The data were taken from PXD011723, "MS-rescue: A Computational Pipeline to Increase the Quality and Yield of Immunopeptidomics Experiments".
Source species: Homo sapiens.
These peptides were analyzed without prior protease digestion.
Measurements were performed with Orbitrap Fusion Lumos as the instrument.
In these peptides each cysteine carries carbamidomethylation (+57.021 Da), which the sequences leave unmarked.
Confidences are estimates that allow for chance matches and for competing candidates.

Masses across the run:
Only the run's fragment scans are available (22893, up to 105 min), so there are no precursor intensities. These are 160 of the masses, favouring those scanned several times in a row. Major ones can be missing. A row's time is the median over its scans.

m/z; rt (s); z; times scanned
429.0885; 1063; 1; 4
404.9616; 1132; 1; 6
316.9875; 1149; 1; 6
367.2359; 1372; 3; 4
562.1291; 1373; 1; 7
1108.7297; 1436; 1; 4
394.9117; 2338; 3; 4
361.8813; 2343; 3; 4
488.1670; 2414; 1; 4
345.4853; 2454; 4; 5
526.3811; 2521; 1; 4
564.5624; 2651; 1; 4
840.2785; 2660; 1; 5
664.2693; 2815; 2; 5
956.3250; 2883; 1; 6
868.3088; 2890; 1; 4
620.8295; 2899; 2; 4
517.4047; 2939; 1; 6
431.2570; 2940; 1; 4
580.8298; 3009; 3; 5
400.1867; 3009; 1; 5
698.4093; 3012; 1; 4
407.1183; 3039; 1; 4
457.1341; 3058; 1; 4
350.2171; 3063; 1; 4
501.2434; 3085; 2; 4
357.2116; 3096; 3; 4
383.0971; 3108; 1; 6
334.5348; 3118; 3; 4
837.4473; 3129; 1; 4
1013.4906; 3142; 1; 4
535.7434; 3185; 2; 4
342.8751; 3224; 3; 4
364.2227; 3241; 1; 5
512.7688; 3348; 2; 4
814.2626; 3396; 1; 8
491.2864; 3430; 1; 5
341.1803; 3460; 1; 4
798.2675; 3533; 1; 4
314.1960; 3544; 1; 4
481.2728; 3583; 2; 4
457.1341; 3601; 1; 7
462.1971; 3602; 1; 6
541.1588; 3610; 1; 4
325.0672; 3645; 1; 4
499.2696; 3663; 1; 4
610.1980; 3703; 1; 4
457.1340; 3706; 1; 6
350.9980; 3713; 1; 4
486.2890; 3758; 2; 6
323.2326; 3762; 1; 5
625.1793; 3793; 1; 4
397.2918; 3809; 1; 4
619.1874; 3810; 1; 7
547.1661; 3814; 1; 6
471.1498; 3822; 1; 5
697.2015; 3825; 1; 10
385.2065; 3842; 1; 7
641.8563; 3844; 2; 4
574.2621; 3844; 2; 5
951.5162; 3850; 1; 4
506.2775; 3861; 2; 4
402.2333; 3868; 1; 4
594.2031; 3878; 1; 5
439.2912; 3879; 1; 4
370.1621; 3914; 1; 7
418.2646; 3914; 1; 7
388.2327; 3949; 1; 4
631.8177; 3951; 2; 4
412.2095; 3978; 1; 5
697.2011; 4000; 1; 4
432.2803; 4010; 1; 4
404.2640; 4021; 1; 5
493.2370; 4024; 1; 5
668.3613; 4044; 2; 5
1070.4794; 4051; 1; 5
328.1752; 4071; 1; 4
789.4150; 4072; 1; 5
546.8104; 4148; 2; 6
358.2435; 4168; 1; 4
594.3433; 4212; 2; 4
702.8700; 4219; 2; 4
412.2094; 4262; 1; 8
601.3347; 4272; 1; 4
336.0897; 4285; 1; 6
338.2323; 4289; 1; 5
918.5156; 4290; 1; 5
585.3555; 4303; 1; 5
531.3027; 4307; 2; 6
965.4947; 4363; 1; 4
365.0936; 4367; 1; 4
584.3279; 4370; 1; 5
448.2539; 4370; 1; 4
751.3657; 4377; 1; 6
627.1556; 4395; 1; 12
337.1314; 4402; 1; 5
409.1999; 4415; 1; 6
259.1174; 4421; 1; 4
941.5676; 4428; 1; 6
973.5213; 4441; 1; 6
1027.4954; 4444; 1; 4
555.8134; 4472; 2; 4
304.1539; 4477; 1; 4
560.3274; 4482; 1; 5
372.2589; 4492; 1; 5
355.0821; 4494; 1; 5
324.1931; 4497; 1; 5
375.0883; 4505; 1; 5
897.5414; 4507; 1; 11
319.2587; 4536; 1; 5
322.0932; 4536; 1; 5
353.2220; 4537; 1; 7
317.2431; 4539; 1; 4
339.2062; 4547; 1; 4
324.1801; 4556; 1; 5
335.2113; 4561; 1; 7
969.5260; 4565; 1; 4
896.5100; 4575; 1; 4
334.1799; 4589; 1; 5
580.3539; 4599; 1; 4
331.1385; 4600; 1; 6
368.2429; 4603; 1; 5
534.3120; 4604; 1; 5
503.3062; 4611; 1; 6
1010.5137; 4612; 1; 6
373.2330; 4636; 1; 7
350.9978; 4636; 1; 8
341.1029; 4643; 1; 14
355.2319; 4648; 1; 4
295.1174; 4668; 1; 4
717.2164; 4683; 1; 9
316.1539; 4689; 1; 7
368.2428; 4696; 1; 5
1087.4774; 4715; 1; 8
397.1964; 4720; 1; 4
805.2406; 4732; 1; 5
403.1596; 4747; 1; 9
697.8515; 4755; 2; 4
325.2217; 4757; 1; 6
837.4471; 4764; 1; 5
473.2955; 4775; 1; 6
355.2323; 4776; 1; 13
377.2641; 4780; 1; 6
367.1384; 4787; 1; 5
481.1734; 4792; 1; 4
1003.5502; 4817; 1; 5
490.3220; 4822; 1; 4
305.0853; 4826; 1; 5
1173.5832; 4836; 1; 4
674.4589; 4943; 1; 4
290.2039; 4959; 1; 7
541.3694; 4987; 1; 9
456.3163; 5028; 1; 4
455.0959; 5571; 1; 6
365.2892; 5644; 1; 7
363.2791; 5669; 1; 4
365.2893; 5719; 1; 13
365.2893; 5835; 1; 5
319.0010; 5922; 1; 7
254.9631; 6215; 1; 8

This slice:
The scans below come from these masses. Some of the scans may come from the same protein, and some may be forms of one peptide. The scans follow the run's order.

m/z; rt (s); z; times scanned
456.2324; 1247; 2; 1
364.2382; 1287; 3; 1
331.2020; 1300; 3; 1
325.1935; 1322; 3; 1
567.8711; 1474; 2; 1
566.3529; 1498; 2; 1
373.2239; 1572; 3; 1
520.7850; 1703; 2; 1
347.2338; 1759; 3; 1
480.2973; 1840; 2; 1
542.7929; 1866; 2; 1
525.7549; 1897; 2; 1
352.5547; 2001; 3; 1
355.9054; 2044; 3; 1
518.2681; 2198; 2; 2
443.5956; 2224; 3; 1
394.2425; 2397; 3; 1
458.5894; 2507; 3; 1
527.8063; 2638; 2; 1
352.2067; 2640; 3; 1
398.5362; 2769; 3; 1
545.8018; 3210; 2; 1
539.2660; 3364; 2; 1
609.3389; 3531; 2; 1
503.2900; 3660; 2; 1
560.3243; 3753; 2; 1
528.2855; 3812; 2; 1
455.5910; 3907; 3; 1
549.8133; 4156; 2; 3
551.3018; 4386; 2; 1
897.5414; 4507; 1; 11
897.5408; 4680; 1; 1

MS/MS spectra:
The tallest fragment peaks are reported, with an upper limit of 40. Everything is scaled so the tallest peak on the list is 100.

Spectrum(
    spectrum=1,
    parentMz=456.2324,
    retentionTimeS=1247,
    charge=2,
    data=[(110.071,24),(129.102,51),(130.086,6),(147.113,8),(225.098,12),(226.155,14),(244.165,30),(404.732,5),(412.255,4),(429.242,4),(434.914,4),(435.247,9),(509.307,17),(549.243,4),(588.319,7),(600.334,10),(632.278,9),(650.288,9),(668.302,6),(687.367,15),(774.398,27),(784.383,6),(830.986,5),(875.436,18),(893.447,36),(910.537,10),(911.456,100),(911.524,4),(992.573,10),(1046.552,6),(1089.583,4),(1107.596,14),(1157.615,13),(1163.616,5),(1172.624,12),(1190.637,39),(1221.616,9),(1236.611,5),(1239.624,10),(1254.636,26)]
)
Sequence: HSSPASTPK (confident)
From: Genetic suppressor element 1 (GSE1, Q14687)
Fragment matches: y1 at 147.113, y2 at 244.165, y6 at 600.334, y7 at 687.367, y8 at 774.398, b2 at 225.098, b7 at 668.302, y1-18 at 129.102, y1-17 at 130.086, y2-18 at 226.155, b6-18 at 549.243, b7-18 at 650.288, parent at 911.456, immonium H at 110.071

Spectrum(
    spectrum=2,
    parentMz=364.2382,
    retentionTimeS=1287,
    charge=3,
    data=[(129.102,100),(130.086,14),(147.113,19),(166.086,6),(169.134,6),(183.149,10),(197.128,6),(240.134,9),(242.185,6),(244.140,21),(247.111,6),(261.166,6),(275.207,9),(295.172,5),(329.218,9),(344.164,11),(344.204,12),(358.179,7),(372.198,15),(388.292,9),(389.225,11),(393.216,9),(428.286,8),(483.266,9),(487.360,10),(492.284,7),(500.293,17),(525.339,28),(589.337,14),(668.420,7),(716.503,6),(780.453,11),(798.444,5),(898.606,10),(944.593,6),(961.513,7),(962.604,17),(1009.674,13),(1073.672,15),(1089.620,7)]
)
Sequence: KVM[Oxidation]TKVIKK (confident)
From: TPR and ankyrin repeat-containing protein 1 (TRANK1, O15050)
Fragment matches: y1 at 147.113, y2 at 275.207, y3 at 388.292, y4 at 487.360, y6 at 716.503, y8 at 962.604, b8 at 944.593, y1-18 at 129.102, y1-17 at 130.086, y8-64 at 898.606, b3-17 at 358.179
Likely interfering peptide: RSQKPVM[Oxidation]VK, 3+, precursor 363.55. Ions: b2 at 244.140, b3 at 372.198, y3 at 393.216, y4 at 492.284, b4 at 500.293, y5 at 589.337

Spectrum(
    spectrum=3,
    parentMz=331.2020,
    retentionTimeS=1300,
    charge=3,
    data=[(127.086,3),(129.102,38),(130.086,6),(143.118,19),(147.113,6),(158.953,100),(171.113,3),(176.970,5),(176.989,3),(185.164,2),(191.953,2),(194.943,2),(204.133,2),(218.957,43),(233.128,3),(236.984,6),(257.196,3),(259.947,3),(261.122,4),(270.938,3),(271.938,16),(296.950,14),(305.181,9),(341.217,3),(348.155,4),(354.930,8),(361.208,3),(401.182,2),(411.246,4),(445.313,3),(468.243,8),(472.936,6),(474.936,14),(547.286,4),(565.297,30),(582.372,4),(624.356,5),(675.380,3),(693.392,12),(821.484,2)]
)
Sequence: AVKKPYSAK (confident)
From: Protein SFI1 homolog (SFI1, A8K8P3)
Fragment matches: y1 at 147.113, y3 at 305.181, y4 at 468.243, y5 at 565.297, y6 at 693.392, y7 at 821.484, y7^2 at 411.246, b2 at 171.113, y1-18 at 129.102, y1-17 at 130.086, y5-18 at 547.286, y6-18 at 675.380, a2 at 143.118, internal PYS at 348.155

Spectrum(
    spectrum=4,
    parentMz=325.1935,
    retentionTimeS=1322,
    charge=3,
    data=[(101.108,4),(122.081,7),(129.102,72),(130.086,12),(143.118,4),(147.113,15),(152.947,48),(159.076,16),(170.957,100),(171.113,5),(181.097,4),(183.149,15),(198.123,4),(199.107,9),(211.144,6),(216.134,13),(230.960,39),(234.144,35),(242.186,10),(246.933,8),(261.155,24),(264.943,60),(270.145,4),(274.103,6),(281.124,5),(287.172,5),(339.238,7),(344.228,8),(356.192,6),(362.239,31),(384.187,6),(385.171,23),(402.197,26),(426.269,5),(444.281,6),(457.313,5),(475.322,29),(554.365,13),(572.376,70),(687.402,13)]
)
Sequence: KSADPLKSK (confident)
From: Calpain-7 (CAPN7, Q9Y6W3)
Fragment matches: y1 at 147.113, y2 at 234.144, y3 at 362.239, y4 at 475.322, y5 at 572.376, y6 at 687.402, b2 at 216.134, b3 at 287.172, b4 at 402.197, y1-18 at 129.102, y1-17 at 130.086, y3-18 at 344.228, y4-18 at 457.313, y5-18 at 554.365, b2-18 at 198.123, b2-17 at 199.107, b3-17 at 270.145, b4-18 at 384.187, b4-17 at 385.171, a1 at 101.108, internal SA at 159.076, internal PL-28 at 183.149, internal PL at 211.144, internal LK at 242.186, internal SAD at 274.103, internal PLK at 339.238, internal PLKS at 426.269

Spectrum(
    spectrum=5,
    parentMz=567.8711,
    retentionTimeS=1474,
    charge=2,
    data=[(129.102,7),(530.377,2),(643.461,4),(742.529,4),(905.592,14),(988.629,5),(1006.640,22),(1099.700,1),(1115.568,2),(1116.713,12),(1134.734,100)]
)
Sequence: KTYVIKRVK (probable); else KTYVKRLVK (unlikely)
The fragments do not clearly separate these candidates.
From: Interferon-induced, double-stranded RNA-activated protein kinase (EIF2AK2, P19525)
Fragment matches (first sequence): y4 at 530.377, y5 at 643.461, y6 at 742.529, y7 at 905.592, y8 at 1006.640, b8 at 988.629, y1-18 at 129.102, parent at 1134.734

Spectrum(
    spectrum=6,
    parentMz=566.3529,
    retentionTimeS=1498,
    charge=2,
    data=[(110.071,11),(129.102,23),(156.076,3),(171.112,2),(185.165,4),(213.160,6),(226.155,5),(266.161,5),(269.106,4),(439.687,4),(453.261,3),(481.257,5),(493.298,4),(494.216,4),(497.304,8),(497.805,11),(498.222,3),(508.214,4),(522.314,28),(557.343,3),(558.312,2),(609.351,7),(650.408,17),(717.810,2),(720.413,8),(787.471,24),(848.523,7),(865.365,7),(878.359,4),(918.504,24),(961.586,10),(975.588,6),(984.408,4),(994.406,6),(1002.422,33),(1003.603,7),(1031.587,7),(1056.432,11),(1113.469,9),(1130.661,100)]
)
Sequence: AVIKHSLVHK (probable)
From: Pumilio homolog 3 (PUM3, Q15397)
Fragment matches: y6 at 720.413, y8 at 961.586, b2 at 171.112, b8 at 848.523, b9^2 at 493.298, y1-18 at 129.102, y2-18 at 266.161, y9-17^2 at 522.314, parent-18^2 at 557.343, immonium H at 110.071

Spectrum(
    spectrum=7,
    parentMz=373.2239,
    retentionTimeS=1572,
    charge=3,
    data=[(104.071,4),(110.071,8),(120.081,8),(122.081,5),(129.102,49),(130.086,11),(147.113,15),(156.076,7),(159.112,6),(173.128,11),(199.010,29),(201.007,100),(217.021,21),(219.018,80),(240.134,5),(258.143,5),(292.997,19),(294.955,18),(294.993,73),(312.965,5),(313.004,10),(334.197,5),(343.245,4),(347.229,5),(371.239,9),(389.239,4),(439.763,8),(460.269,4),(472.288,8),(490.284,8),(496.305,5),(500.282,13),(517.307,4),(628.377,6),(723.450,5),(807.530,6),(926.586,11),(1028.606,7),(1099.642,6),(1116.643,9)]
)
Sequence: RTLEKTLEK (probable)
From: Leucine-rich repeat and coiled-coil domain-containing protein 1 (LRRCC1, Q9C099)
Fragment matches: y1 at 147.113, y3 at 389.239, y4 at 490.284, b3 at 371.239, b4 at 500.282, b5 at 628.377, y1-18 at 129.102, y1-17 at 130.086, y2-18 at 258.143, a3 at 343.245, a4 at 472.288

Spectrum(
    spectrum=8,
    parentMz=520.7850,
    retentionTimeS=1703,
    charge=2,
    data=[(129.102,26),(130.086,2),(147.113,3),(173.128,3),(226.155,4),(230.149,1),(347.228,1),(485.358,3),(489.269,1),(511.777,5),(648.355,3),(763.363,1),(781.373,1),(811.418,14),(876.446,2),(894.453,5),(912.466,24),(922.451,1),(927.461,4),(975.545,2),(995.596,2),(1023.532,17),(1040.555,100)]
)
Sequence: KTYETASLK (confident)
From: Iron-sulfur clusters transporter ABCB7, mitochondrial (ABCB7, O75027)
Fragment matches: y1 at 147.113, y3 at 347.228, y6 at 648.355, y7 at 811.418, y8 at 912.466, b2 at 230.149, b7 at 781.373, b8 at 894.453, y1-18 at 129.102, y1-17 at 130.086, b7-18 at 763.363, b8-18 at 876.446, parent-18^2 at 511.777, parent at 1040.555

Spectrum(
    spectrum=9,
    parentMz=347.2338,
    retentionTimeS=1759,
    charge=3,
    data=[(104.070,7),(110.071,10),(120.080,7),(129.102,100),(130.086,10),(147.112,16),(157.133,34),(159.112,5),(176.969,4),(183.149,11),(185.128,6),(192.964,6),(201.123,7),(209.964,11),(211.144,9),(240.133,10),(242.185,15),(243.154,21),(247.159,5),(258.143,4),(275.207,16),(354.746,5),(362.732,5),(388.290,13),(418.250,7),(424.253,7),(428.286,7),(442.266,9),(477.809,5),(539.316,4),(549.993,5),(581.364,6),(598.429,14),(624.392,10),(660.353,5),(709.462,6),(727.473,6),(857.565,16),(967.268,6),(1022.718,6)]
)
Sequence: ALKEPIIKK (confident)
From: Methylcrotonoyl-CoA carboxylase beta chain, mitochondrial (MCCC2, Q9HCC0)
Fragment matches: y1 at 147.112, y2 at 275.207, y3 at 388.290, y5 at 598.429, y6 at 727.473, y7^2 at 428.286, b2 at 185.128, b4 at 442.266, b5 at 539.316, y1-18 at 129.102, y1-17 at 130.086, y6-18 at 709.462, b4-18 at 424.253, a2 at 157.133

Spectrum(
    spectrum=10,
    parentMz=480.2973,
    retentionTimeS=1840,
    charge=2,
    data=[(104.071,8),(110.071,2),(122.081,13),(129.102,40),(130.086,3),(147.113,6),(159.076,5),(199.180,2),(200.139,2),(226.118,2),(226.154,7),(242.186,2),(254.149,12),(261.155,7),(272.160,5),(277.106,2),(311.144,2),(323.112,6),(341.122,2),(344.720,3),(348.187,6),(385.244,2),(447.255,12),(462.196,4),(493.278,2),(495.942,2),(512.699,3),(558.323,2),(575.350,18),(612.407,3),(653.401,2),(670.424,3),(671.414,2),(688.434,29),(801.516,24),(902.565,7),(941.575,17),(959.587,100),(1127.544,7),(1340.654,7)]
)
Sequence: GTILKVSNK (confident)
From: Histone acetyltransferase KAT6A (KAT6A, Q92794)
Fragment matches: y1 at 147.113, y2 at 261.155, y3 at 348.187, y4 at 447.255, y5 at 575.350, y6 at 688.434, y6^2 at 344.720, y7 at 801.516, y8 at 902.565, b2 at 159.076, b3 at 272.160, b4 at 385.244, b6 at 612.407, y1-18 at 129.102, y1-17 at 130.086, y5-17 at 558.323, y6-18 at 670.424, b3-18 at 254.149, parent at 959.587

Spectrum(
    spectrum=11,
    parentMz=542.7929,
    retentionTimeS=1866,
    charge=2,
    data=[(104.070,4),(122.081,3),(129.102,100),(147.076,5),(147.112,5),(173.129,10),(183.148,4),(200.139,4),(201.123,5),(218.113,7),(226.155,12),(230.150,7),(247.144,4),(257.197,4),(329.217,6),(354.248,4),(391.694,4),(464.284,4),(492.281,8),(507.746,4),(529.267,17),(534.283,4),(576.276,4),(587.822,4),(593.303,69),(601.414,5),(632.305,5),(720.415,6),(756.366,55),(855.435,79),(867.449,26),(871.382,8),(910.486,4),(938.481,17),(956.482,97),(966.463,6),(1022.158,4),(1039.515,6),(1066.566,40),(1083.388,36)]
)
Sequence: KTVYPASYR (confident)
From: DNA replication factor Cdt1 (CDT1, Q9H211)
Fragment matches: y5 at 593.303, y6 at 756.366, y7 at 855.435, y8 at 956.482, b2 at 230.150, b3 at 329.217, b4 at 492.281, y5-17 at 576.276, a4 at 464.284, parent-17^2 at 534.283, internal TV-28 at 173.129, internal TV at 201.123

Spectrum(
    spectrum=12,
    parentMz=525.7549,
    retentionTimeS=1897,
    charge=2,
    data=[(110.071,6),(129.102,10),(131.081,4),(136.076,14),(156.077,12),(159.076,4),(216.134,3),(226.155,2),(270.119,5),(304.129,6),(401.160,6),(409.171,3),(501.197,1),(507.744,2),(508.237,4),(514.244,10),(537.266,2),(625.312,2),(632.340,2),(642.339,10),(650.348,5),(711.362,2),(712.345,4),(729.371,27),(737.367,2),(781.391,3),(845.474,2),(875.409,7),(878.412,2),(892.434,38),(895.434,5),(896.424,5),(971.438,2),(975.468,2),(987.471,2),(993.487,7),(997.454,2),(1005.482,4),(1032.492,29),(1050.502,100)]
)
Sequence: GTYSKIMNH (confident)
From: Rho-associated protein kinase 1 (ROCK1, Q13464)
Fragment matches: y1 at 156.077, y2 at 270.119, y3 at 401.160, y4 at 514.244, y5 at 642.339, y6 at 729.371, y7 at 892.434, y8 at 993.487, b2 at 159.076, b4 at 409.171, b5 at 537.266, b6 at 650.348, b7 at 781.391, b8 at 895.434, y5-17 at 625.312, y6-18 at 711.362, y6-17 at 712.345, y7-17 at 875.409, y8-18 at 975.468, b3-18 at 304.129, b6-18 at 632.340, b8-17 at 878.412, a2 at 131.081, parent at 1050.502, internal SK at 216.134, immonium H at 110.071, immonium Y at 136.076

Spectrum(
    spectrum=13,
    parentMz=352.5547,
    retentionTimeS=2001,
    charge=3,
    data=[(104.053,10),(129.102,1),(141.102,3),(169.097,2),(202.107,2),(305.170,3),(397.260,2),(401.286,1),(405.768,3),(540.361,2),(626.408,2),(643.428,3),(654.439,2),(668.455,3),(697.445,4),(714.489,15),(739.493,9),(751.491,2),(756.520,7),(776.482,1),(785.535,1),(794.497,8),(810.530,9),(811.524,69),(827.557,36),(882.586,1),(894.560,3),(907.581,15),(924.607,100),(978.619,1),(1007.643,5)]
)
Sequence: MPAAKRLRL (confident)
From: General transcription factor IIF subunit 1 (GTF2F1, P35269)
Fragment matches: y3 at 401.286, y6 at 756.520, y7 at 827.557, y8 at 924.607, y4-17 at 540.361, y5-17 at 668.455, y6-17 at 739.493, y7-17 at 810.530, y7-17^2 at 405.768, y8-17 at 907.581, internal PA-28 at 141.102, internal PA at 169.097, immonium M at 104.053

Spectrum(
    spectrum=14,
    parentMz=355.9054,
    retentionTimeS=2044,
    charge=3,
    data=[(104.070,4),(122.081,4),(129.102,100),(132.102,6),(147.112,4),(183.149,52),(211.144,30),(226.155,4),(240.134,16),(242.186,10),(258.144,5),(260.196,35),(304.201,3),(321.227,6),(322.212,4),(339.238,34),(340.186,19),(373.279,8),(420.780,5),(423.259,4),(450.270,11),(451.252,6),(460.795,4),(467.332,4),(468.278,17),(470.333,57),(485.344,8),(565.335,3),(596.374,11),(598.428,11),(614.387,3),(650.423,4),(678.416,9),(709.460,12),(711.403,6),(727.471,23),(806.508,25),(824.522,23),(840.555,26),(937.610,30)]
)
Sequence: KPLEKPLKL (confident)
From: Bromodomain-containing protein 9 (BRD9, Q9H8M2)
Fragment matches: y1 at 132.102, y2 at 260.196, y3 at 373.279, y4 at 470.333, y5 at 598.428, y6 at 727.471, y7 at 840.555, y7^2 at 420.780, y8 at 937.610, b2 at 226.155, b3 at 339.238, b4 at 468.278, b5 at 596.374, b7 at 806.508, y2-18 at 242.186, y6-18 at 709.460, y8-17^2 at 460.795, b3-18 at 321.227, b3-17 at 322.212, b4-18 at 450.270, b4-17 at 451.252, internal PL-28 at 183.149, internal PL at 211.144, internal EK-18 at 240.134, internal EK at 258.144, internal PLE at 340.186, internal KPLK at 467.332, internal PLEKP at 565.335, internal PLEKPL at 678.416

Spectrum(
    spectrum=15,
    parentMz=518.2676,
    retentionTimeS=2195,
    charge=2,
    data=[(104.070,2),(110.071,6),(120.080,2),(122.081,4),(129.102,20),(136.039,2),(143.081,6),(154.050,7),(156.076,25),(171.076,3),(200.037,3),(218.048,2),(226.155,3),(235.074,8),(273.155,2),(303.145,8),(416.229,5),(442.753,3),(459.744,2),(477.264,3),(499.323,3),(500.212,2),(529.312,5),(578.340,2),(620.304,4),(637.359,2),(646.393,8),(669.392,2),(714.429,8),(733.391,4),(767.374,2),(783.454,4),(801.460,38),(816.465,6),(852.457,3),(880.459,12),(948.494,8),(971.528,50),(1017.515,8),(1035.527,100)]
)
Sequence: SM[Oxidation]SGKILFH (confident)
From: UDP-N-acetylglucosamine transferase subunit ALG14 (ALG14, Q96F25)
Fragment matches: y1 at 156.076, y2 at 303.145, y3 at 416.229, y4 at 529.312, y6 at 714.429, y7 at 801.460, y8 at 948.494, b2 at 235.074, b6 at 620.304, b7 at 733.391, b8 at 880.459, y7-18 at 783.454, b2-64 at 171.076, b7-64 at 669.392, b8-64 at 816.465, parent at 1035.527, internal SGK at 273.155, immonium H at 110.071, immonium F at 120.080

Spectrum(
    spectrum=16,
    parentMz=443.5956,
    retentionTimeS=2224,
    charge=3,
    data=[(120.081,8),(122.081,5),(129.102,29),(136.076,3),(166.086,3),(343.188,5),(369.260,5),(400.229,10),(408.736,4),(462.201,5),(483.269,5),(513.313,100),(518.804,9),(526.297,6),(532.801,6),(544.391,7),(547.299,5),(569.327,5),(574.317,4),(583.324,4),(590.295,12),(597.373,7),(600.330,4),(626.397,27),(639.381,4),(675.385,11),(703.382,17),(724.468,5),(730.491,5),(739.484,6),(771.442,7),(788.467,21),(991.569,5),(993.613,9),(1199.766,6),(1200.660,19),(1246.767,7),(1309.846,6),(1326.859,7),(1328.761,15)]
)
Sequence: KM[Oxidation]ADKILPQRI (confident)
From: SWI/SNF-related matrix-associated actin-dependent regulator of chromatin subfamily D member 1 (SMARCD1, Q96GM5) (or a close relative)
Fragment matches: y4 at 513.313, y5 at 626.397, y6 at 739.484, b4 at 462.201, b5 at 590.295, b6 at 703.382, b7^2 at 408.736, b5-64 at 526.297, b6-64 at 639.381, b6-18^2 at 343.188, a6 at 675.385, parent at 1328.761
Likely interfering peptide: RVLIDSVLRKK, 3+, precursor 442.96. Ions: b3 at 369.260, y4 at 544.391, b5 at 597.373, y6 at 730.491

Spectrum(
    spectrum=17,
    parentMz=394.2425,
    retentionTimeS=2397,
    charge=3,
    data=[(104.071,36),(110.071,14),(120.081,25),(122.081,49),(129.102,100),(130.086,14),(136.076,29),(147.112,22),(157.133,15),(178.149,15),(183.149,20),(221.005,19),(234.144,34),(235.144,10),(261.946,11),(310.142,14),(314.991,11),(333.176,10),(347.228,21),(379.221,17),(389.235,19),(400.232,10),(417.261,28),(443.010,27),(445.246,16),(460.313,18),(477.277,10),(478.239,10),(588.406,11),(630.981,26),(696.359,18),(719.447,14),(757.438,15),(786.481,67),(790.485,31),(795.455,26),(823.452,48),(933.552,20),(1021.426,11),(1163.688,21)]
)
Sequence: KVYAMKLLSK (confident)
From: Rho-associated protein kinase 1 (ROCK1, Q13464) (or a close relative)
Fragment matches: y1 at 147.112, y2 at 234.144, y3 at 347.228, y4 at 460.313, y5 at 588.406, y6 at 719.447, y7 at 790.485, y8^2 at 477.277, y1-18 at 129.102, y1-17 at 130.086, b4-17 at 445.246, immonium Y at 136.076

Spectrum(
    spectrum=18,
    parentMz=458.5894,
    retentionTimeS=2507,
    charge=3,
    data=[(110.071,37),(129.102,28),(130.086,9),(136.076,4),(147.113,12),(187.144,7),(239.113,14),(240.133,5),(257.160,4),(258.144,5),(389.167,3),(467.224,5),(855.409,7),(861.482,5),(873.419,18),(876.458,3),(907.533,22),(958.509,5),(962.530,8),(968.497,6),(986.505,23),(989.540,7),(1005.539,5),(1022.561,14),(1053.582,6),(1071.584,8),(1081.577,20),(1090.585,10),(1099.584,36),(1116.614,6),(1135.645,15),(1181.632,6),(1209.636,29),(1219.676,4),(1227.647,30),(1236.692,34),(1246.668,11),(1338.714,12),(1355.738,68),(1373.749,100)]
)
Sequence: HTLDSYRILQK (confident)
From: DNA damage-binding protein 2 (DDB2, Q92466)
Fragment matches: y1 at 147.113, y7 at 907.533, y8 at 1022.561, y9 at 1135.645, y10 at 1236.692, b2 at 239.113, b4 at 467.224, b7 at 873.419, b8 at 986.505, b9 at 1099.584, b10 at 1227.647, y1-18 at 129.102, y1-17 at 130.086, y2-18 at 257.160, y2-17 at 258.144, y8-17 at 1005.539, y10-17 at 1219.676, b7-18 at 855.409, b8-18 at 968.497, b9-18 at 1081.577, b10-18 at 1209.636, a8 at 958.509, parent at 1373.749, immonium H at 110.071, immonium Y at 136.076

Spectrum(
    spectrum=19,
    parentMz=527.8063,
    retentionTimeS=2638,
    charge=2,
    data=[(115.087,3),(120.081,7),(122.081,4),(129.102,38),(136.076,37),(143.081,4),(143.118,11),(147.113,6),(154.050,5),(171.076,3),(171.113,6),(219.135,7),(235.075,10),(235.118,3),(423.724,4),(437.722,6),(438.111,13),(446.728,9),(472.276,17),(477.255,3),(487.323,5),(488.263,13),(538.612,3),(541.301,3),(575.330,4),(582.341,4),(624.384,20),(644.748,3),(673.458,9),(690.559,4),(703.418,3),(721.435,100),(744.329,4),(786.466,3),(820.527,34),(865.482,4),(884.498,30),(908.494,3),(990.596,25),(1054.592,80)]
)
Sequence: GLYPHVLQK (confident)
From: Cytochrome P450 26A1 (CYP26A1, O43174)
Fragment matches: y1 at 147.113, y4 at 487.323, y5 at 624.384, y6 at 721.435, y7 at 884.498, b2 at 171.113, b8 at 908.494, y1-18 at 129.102, a2 at 143.118, internal PHVLQ at 575.330, immonium Y at 136.076

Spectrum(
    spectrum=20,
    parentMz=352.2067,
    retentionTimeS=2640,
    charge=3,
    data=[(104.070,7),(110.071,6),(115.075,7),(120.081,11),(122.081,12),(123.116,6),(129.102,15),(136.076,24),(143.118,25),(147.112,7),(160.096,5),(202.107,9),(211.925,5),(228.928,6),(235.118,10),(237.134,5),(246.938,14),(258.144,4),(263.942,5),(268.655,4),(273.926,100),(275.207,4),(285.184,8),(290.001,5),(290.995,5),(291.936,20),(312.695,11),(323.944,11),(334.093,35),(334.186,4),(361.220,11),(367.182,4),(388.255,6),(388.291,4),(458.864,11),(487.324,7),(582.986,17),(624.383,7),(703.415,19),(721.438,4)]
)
The same neutral mass as scan 19, at another charge and at about the same time. The peaks in common include scan 19's y1, y4, y5 and y6.
Sequence: GLYPHVLQK (confident)
From: Cytochrome P450 26A1 (CYP26A1, O43174)
Fragment matches: y1 at 147.112, y3 at 388.255, y4 at 487.324, y5 at 624.383, y5^2 at 312.695, y6 at 721.438, y6^2 at 361.220, b6^2 at 334.186, y1-18 at 129.102, y2-17 at 258.144, a2 at 143.118, immonium H at 110.071, immonium Y at 136.076

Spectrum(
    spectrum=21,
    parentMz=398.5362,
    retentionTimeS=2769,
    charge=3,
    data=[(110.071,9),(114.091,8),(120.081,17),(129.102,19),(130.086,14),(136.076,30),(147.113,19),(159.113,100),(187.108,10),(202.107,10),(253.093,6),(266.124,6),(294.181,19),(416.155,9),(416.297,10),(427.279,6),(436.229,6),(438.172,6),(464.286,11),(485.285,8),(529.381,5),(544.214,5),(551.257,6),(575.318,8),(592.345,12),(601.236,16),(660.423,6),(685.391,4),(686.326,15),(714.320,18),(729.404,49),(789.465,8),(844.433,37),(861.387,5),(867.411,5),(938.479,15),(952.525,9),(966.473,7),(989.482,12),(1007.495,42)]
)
Sequence: SVYDHQGIFK (confident)
From: Dehydrodolichyl diphosphate synthase complex subunit NUS1 (NUS1, Q96E22)
Fragment matches: y1 at 147.113, y2 at 294.181, y4 at 464.286, y5 at 592.345, y6 at 729.404, y7 at 844.433, y8 at 1007.495, b2 at 187.108, y1-18 at 129.102, y1-17 at 130.086, y5-17 at 575.318, y8-18 at 989.482, a2 at 159.113, internal DH at 253.093, internal HQ at 266.124, internal YDH at 416.155, internal HQGI at 436.229, internal DHQG at 438.172, internal YDHQ at 544.214, immonium H at 110.071, immonium F at 120.081, immonium Y at 136.076

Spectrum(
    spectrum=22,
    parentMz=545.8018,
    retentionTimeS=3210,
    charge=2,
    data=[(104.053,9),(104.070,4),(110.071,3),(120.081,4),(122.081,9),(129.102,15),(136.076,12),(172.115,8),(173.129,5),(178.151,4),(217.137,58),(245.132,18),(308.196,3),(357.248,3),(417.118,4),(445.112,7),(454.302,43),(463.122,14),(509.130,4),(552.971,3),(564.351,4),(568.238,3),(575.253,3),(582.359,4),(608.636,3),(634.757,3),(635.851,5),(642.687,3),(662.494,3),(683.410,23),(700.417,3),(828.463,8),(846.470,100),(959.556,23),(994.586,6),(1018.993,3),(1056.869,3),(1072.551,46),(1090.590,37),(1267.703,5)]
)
Sequence: MLYTQPPLK (confident)
From: Mediator of RNA polymerase II transcription subunit 15 (MED15, Q96RN5)
Fragment matches: y3 at 357.248, y4 at 454.302, y5 at 582.359, y6 at 683.410, y7 at 846.470, y8 at 959.556, b2 at 245.132, y1-18 at 129.102, y7-18 at 828.463, a2 at 217.137, parent at 1090.590, internal PPL at 308.196, immonium M at 104.053, immonium Y at 136.076

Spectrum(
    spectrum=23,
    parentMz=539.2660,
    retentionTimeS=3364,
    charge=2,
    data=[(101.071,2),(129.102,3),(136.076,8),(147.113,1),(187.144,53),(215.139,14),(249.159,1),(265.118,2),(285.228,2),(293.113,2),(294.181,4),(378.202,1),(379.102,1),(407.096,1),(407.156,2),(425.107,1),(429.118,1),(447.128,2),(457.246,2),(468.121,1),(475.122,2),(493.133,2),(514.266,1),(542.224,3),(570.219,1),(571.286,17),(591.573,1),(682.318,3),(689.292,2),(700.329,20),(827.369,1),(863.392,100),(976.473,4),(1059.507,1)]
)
Sequence: TLYEGGYFK (confident)
From: Ubiquitin-conjugating enzyme E2 R2 (UBE2R2, Q712K3)
Fragment matches: y1 at 147.113, y2 at 294.181, y3 at 457.246, y4 at 514.266, y5 at 571.286, y6 at 700.329, y7 at 863.392, y8 at 976.473, b2 at 215.139, b3 at 378.202, y1-18 at 129.102, y6-18 at 682.318, a2 at 187.144, internal YE-28 at 265.118, internal YE at 293.113, internal YEGG at 407.156, immonium Y at 136.076

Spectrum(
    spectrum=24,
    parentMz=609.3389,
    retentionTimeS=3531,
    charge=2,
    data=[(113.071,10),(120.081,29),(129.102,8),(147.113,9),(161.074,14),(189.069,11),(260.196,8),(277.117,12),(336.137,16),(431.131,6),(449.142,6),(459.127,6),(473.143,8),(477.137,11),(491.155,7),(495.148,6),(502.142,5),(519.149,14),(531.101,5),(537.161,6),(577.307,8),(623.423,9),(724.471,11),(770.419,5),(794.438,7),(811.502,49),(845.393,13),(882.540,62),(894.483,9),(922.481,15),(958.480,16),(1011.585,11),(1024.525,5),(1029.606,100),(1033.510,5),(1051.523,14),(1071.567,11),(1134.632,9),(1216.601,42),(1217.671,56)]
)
Sequence: GMFASTHLILK (confident)
From: DNA topoisomerase 2-binding protein 1 (TOPBP1, Q92547)
Fragment matches: y1 at 147.113, y2 at 260.196, y5 at 623.423, y6 at 724.471, y7 at 811.502, y8 at 882.540, y9 at 1029.606, b2 at 189.069, b3 at 336.137, b8 at 845.393, b9 at 958.480, b10 at 1071.567, y1-18 at 129.102, a2 at 161.074, parent at 1217.671, immonium F at 120.081

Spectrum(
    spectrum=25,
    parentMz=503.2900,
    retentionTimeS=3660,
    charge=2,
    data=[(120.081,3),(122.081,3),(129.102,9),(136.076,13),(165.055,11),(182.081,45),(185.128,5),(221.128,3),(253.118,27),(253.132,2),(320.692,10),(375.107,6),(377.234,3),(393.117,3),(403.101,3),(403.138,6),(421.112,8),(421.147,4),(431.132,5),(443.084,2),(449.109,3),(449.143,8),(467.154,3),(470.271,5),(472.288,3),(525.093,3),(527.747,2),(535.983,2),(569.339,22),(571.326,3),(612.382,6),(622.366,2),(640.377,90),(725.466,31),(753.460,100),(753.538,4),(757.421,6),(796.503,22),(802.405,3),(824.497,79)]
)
Sequence: RLAEVALAY (confident)
From: Delta-aminolevulinic acid dehydratase (ALAD, P13716)
Fragment matches: y1 at 182.081, y2 at 253.118, b4 at 470.271, b5 at 569.339, b6 at 640.377, b6^2 at 320.692, b7 at 753.460, b7^2 at 377.234, b8 at 824.497, b6-18 at 622.366, a6 at 612.382, a7 at 725.466, a8 at 796.503, internal LA at 185.128, immonium Y at 136.076

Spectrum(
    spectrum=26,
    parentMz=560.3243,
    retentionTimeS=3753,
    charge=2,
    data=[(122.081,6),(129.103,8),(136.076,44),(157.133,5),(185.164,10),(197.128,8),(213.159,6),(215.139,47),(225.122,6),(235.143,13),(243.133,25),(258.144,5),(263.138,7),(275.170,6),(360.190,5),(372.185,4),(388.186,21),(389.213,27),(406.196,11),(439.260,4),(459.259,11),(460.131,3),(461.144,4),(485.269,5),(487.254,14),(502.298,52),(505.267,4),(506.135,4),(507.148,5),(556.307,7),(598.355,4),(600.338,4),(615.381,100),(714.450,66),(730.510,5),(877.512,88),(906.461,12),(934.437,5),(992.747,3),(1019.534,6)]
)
Sequence: ELYVILNQK (confident)
From: Vacuolar fusion protein CCZ1 homolog (CCZ1, P86791)
Fragment matches: y2 at 275.170, y3 at 389.213, y4 at 502.298, y5 at 615.381, y6 at 714.450, y7 at 877.512, y7^2 at 439.260, b2 at 243.133, b3 at 406.196, b4 at 505.267, y1-18 at 129.103, y2-17 at 258.144, y3-17 at 372.185, y4-17 at 485.269, y5-17 at 598.355, b2-18 at 225.122, b3-18 at 388.186, b4-18 at 487.254, b5-18 at 600.338, a2 at 215.139, internal VI-28 at 185.164, internal VI at 213.159, internal YV-28 at 235.143, internal YV at 263.138, immonium Y at 136.076

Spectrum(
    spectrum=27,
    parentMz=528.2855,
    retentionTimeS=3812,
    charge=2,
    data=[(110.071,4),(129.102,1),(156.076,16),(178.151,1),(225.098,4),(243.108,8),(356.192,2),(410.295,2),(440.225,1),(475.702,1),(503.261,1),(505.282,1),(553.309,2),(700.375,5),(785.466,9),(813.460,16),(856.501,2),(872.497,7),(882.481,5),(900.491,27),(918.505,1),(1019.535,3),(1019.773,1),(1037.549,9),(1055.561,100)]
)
Sequence: [Gln->pyro-Glu]-QTARLFLSH (confident)
From: Ral GTPase-activating protein subunit beta (RALGAPB, Q86X10)
Fragment matches: y1 at 156.076, y2 at 243.108, y3 at 356.192, y4 at 503.261, b4 at 440.225, b5 at 553.309, b6 at 700.375, b7 at 813.460, b8 at 900.491, y2-18 at 225.098, b8-18 at 882.481, a7 at 785.466, a8 at 872.497, parent at 1055.561, immonium H at 110.071

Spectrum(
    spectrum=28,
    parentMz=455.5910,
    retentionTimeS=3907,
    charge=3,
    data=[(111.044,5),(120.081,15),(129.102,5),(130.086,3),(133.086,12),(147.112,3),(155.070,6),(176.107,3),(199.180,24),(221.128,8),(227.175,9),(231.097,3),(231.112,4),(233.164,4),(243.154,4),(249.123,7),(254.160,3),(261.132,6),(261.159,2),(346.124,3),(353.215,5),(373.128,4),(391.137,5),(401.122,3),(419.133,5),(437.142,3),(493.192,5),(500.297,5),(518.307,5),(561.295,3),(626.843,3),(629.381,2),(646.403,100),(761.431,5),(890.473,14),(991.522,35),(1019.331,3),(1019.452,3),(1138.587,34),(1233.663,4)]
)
Sequence: ILFTEDPRVFK (confident)
From: Intermembrane lipid transfer protein VPS13A (VPS13A, Q96RL7)
Fragment matches: y1 at 147.112, y5 at 646.403, y6 at 761.431, y7 at 890.473, y8 at 991.522, y9 at 1138.587, b2 at 227.175, y1-18 at 129.102, y1-17 at 130.086, y5-17 at 629.381, y10-18 at 1233.663, a2 at 199.180, internal FT-28 at 221.128, internal TE at 231.097, internal FT-18 at 231.112, internal LF-28 at 233.164, internal FT at 249.123, internal PR at 254.160, internal LF at 261.159, internal TED at 346.124, internal FTED at 493.192, internal PRVF at 500.297, immonium F at 120.081

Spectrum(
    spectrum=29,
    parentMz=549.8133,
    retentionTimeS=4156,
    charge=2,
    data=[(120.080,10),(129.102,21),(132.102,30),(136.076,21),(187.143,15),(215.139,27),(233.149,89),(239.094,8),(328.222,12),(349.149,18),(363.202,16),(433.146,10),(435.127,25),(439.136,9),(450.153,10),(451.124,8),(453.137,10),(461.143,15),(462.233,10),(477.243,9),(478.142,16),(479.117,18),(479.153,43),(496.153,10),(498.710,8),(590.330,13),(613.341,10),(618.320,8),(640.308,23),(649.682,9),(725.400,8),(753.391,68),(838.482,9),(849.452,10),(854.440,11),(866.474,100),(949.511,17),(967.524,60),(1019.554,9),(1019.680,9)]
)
Sequence: YKGQYILTL (probable)
From: Histone acetyltransferase KAT5 (KAT5, Q92993)
Fragment matches: y1 at 132.102, y2 at 233.149, b4 at 477.243, b5 at 640.308, b6 at 753.391, b7 at 866.474, b8 at 967.524, y2-18 at 215.139, y3-18 at 328.222, b7-17 at 849.452, b8-18 at 949.511, a6 at 725.400, a7 at 838.482, internal GQY at 349.149, internal GQYI at 462.233, immonium Y at 136.076

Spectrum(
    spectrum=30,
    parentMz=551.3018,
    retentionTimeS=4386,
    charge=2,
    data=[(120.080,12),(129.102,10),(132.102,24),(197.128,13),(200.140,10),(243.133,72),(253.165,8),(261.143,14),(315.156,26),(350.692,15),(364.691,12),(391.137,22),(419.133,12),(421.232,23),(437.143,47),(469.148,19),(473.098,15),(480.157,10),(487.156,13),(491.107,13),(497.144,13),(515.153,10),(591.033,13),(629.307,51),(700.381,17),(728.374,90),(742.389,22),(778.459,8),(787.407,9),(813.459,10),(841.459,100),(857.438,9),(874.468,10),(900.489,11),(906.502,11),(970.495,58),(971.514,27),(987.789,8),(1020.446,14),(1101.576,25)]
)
Sequence: LRPDM[Oxidation]VLEL (confident)
From: Clathrin heavy chain 2 (CLTCL1, P53675)
Fragment matches: y1 at 132.102, y2 at 261.143, b5 at 629.307, b5^2 at 315.156, b6 at 728.374, b6^2 at 364.691, b7 at 841.459, b7^2 at 421.232, b8 at 970.495, y2-18 at 243.133, b2-17 at 253.165, b8-64 at 906.502, a6 at 700.381, a7 at 813.459

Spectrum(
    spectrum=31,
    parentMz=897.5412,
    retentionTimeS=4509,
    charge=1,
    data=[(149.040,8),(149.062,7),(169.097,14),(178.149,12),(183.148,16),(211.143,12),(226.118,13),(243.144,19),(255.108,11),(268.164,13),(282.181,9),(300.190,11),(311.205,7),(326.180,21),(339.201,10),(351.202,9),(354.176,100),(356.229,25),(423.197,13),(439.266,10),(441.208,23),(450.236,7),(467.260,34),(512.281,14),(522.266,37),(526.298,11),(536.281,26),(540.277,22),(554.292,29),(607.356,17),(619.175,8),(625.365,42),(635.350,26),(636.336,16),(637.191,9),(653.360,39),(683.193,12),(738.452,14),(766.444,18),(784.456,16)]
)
Sequence: LPAGQSVLL (confident)
From: Prohibitin 1 (PHB1, P35232)
Fragment matches: y8 at 784.456, b2 at 211.143, b3 at 282.181, b4 at 339.201, b5 at 467.260, b6 at 554.292, b7 at 653.360, b8 at 766.444, b5-17 at 450.236, b6-18 at 536.281, b7-18 at 635.350, b7-17 at 636.336, a2 at 183.148, a4 at 311.205, a5 at 439.266, a6 at 526.298, a7 at 625.365, a8 at 738.452, internal PAG at 226.118, internal SVL at 300.190, internal PAGQ at 354.176, internal PAGQS at 441.208, internal PAGQSV at 540.277

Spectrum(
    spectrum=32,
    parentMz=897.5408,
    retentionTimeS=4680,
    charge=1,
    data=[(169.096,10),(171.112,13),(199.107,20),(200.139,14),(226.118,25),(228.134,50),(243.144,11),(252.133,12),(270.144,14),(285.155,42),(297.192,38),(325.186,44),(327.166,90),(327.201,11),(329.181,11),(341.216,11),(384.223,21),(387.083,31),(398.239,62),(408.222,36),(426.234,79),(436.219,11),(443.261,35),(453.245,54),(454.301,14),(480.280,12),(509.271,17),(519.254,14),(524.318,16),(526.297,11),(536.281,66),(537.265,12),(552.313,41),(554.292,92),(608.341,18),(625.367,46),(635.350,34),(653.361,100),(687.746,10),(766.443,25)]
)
Sequence: TPAGVQVIL (confident)
From: Large ribosomal subunit protein bL34m (MRPL34, Q9BQ48)
Fragment matches: b2 at 199.107, b3 at 270.144, b4 at 327.166, b5 at 426.234, b6 at 554.292, b7 at 653.361, b8 at 766.443, y4-18 at 454.301, b5-18 at 408.222, b6-18 at 536.281, b6-17 at 537.265, b7-18 at 635.350, a2 at 171.112, a5 at 398.239, a6 at 526.297, a7 at 625.367, internal PA at 169.096, internal VQ-28 at 200.139, internal PAG at 226.118, internal VQ at 228.134, internal GVQ at 285.155, internal PAGV at 325.186, internal VQV at 327.201, internal QVI at 341.216, internal GVQV at 384.223, internal PAGVQ at 453.245, internal PAGVQV at 552.313

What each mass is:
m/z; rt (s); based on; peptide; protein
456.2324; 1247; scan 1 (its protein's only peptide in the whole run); HSSPASTPK; GSE1 (rests on one peptide)
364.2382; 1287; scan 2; KVM[Oxidation]TKVIKK; TRANK1
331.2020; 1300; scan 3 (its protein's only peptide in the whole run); AVKKPYSAK; SFI1 (rests on one peptide)
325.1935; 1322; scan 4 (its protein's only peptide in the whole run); KSADPLKSK; CAPN7 (rests on one peptide)
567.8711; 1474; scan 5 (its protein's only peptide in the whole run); KTYVIKRVK; EIF2AK2 (rests on one peptide)
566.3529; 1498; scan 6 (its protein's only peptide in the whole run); AVIKHSLVHK; PUM3 (rests on one peptide)
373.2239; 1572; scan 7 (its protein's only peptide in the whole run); RTLEKTLEK; LRRCC1 (rests on one peptide)
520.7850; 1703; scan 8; KTYETASLK; ABCB7
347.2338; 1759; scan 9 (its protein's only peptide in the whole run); ALKEPIIKK; MCCC2 (rests on one peptide)
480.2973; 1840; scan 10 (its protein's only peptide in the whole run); GTILKVSNK; KAT6A (rests on one peptide)
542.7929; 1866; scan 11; KTVYPASYR; CDT1
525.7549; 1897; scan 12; GTYSKIMNH; ROCK1
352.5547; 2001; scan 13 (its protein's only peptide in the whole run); MPAAKRLRL; GTF2F1 (rests on one peptide)
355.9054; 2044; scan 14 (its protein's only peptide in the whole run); KPLEKPLKL; BRD9 (rests on one peptide)
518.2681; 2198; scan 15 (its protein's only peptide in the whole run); SM[Oxidation]SGKILFH; ALG14 (rests on one peptide)
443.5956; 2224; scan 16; KM[Oxidation]ADKILPQRI; SMARCD1 (or a close relative)
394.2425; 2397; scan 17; KVYAMKLLSK; ROCK1 (or a close relative)
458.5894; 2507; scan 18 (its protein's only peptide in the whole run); HTLDSYRILQK; DDB2 (rests on one peptide)
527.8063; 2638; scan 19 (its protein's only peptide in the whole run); GLYPHVLQK; CYP26A1 (rests on one peptide)
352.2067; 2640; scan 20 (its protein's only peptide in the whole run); GLYPHVLQK; CYP26A1 (rests on one peptide)
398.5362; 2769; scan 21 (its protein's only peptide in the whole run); SVYDHQGIFK; NUS1 (rests on one peptide)
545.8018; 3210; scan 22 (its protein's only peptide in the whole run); MLYTQPPLK; MED15 (rests on one peptide)
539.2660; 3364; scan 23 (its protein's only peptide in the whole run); TLYEGGYFK; UBE2R2 (rests on one peptide)
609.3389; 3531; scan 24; GMFASTHLILK; TOPBP1
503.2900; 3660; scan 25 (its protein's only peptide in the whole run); RLAEVALAY; ALAD (rests on one peptide)
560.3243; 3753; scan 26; ELYVILNQK; CCZ1
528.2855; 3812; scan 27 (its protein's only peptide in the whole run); [Gln->pyro-Glu]-QTARLFLSH; RALGAPB (rests on one peptide)
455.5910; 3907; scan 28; ILFTEDPRVFK; VPS13A
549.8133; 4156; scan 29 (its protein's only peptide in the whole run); YKGQYILTL; KAT5 (rests on one peptide)
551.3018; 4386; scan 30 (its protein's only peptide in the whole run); LRPDM[Oxidation]VLEL; CLTCL1 (rests on one peptide)
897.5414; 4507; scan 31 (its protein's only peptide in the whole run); LPAGQSVLL; PHB1 (rests on one peptide)
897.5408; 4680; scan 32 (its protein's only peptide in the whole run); TPAGVQVIL; MRPL34 (rests on one peptide)

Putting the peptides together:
- Scans 12 and 17: 2 peptides of Rho-associated protein kinase 1 (ROCK1, Q13464). These scans cover residues 100-109 and 285-293 of its 1354 residues. 1 of the peptides could also come from a close relative.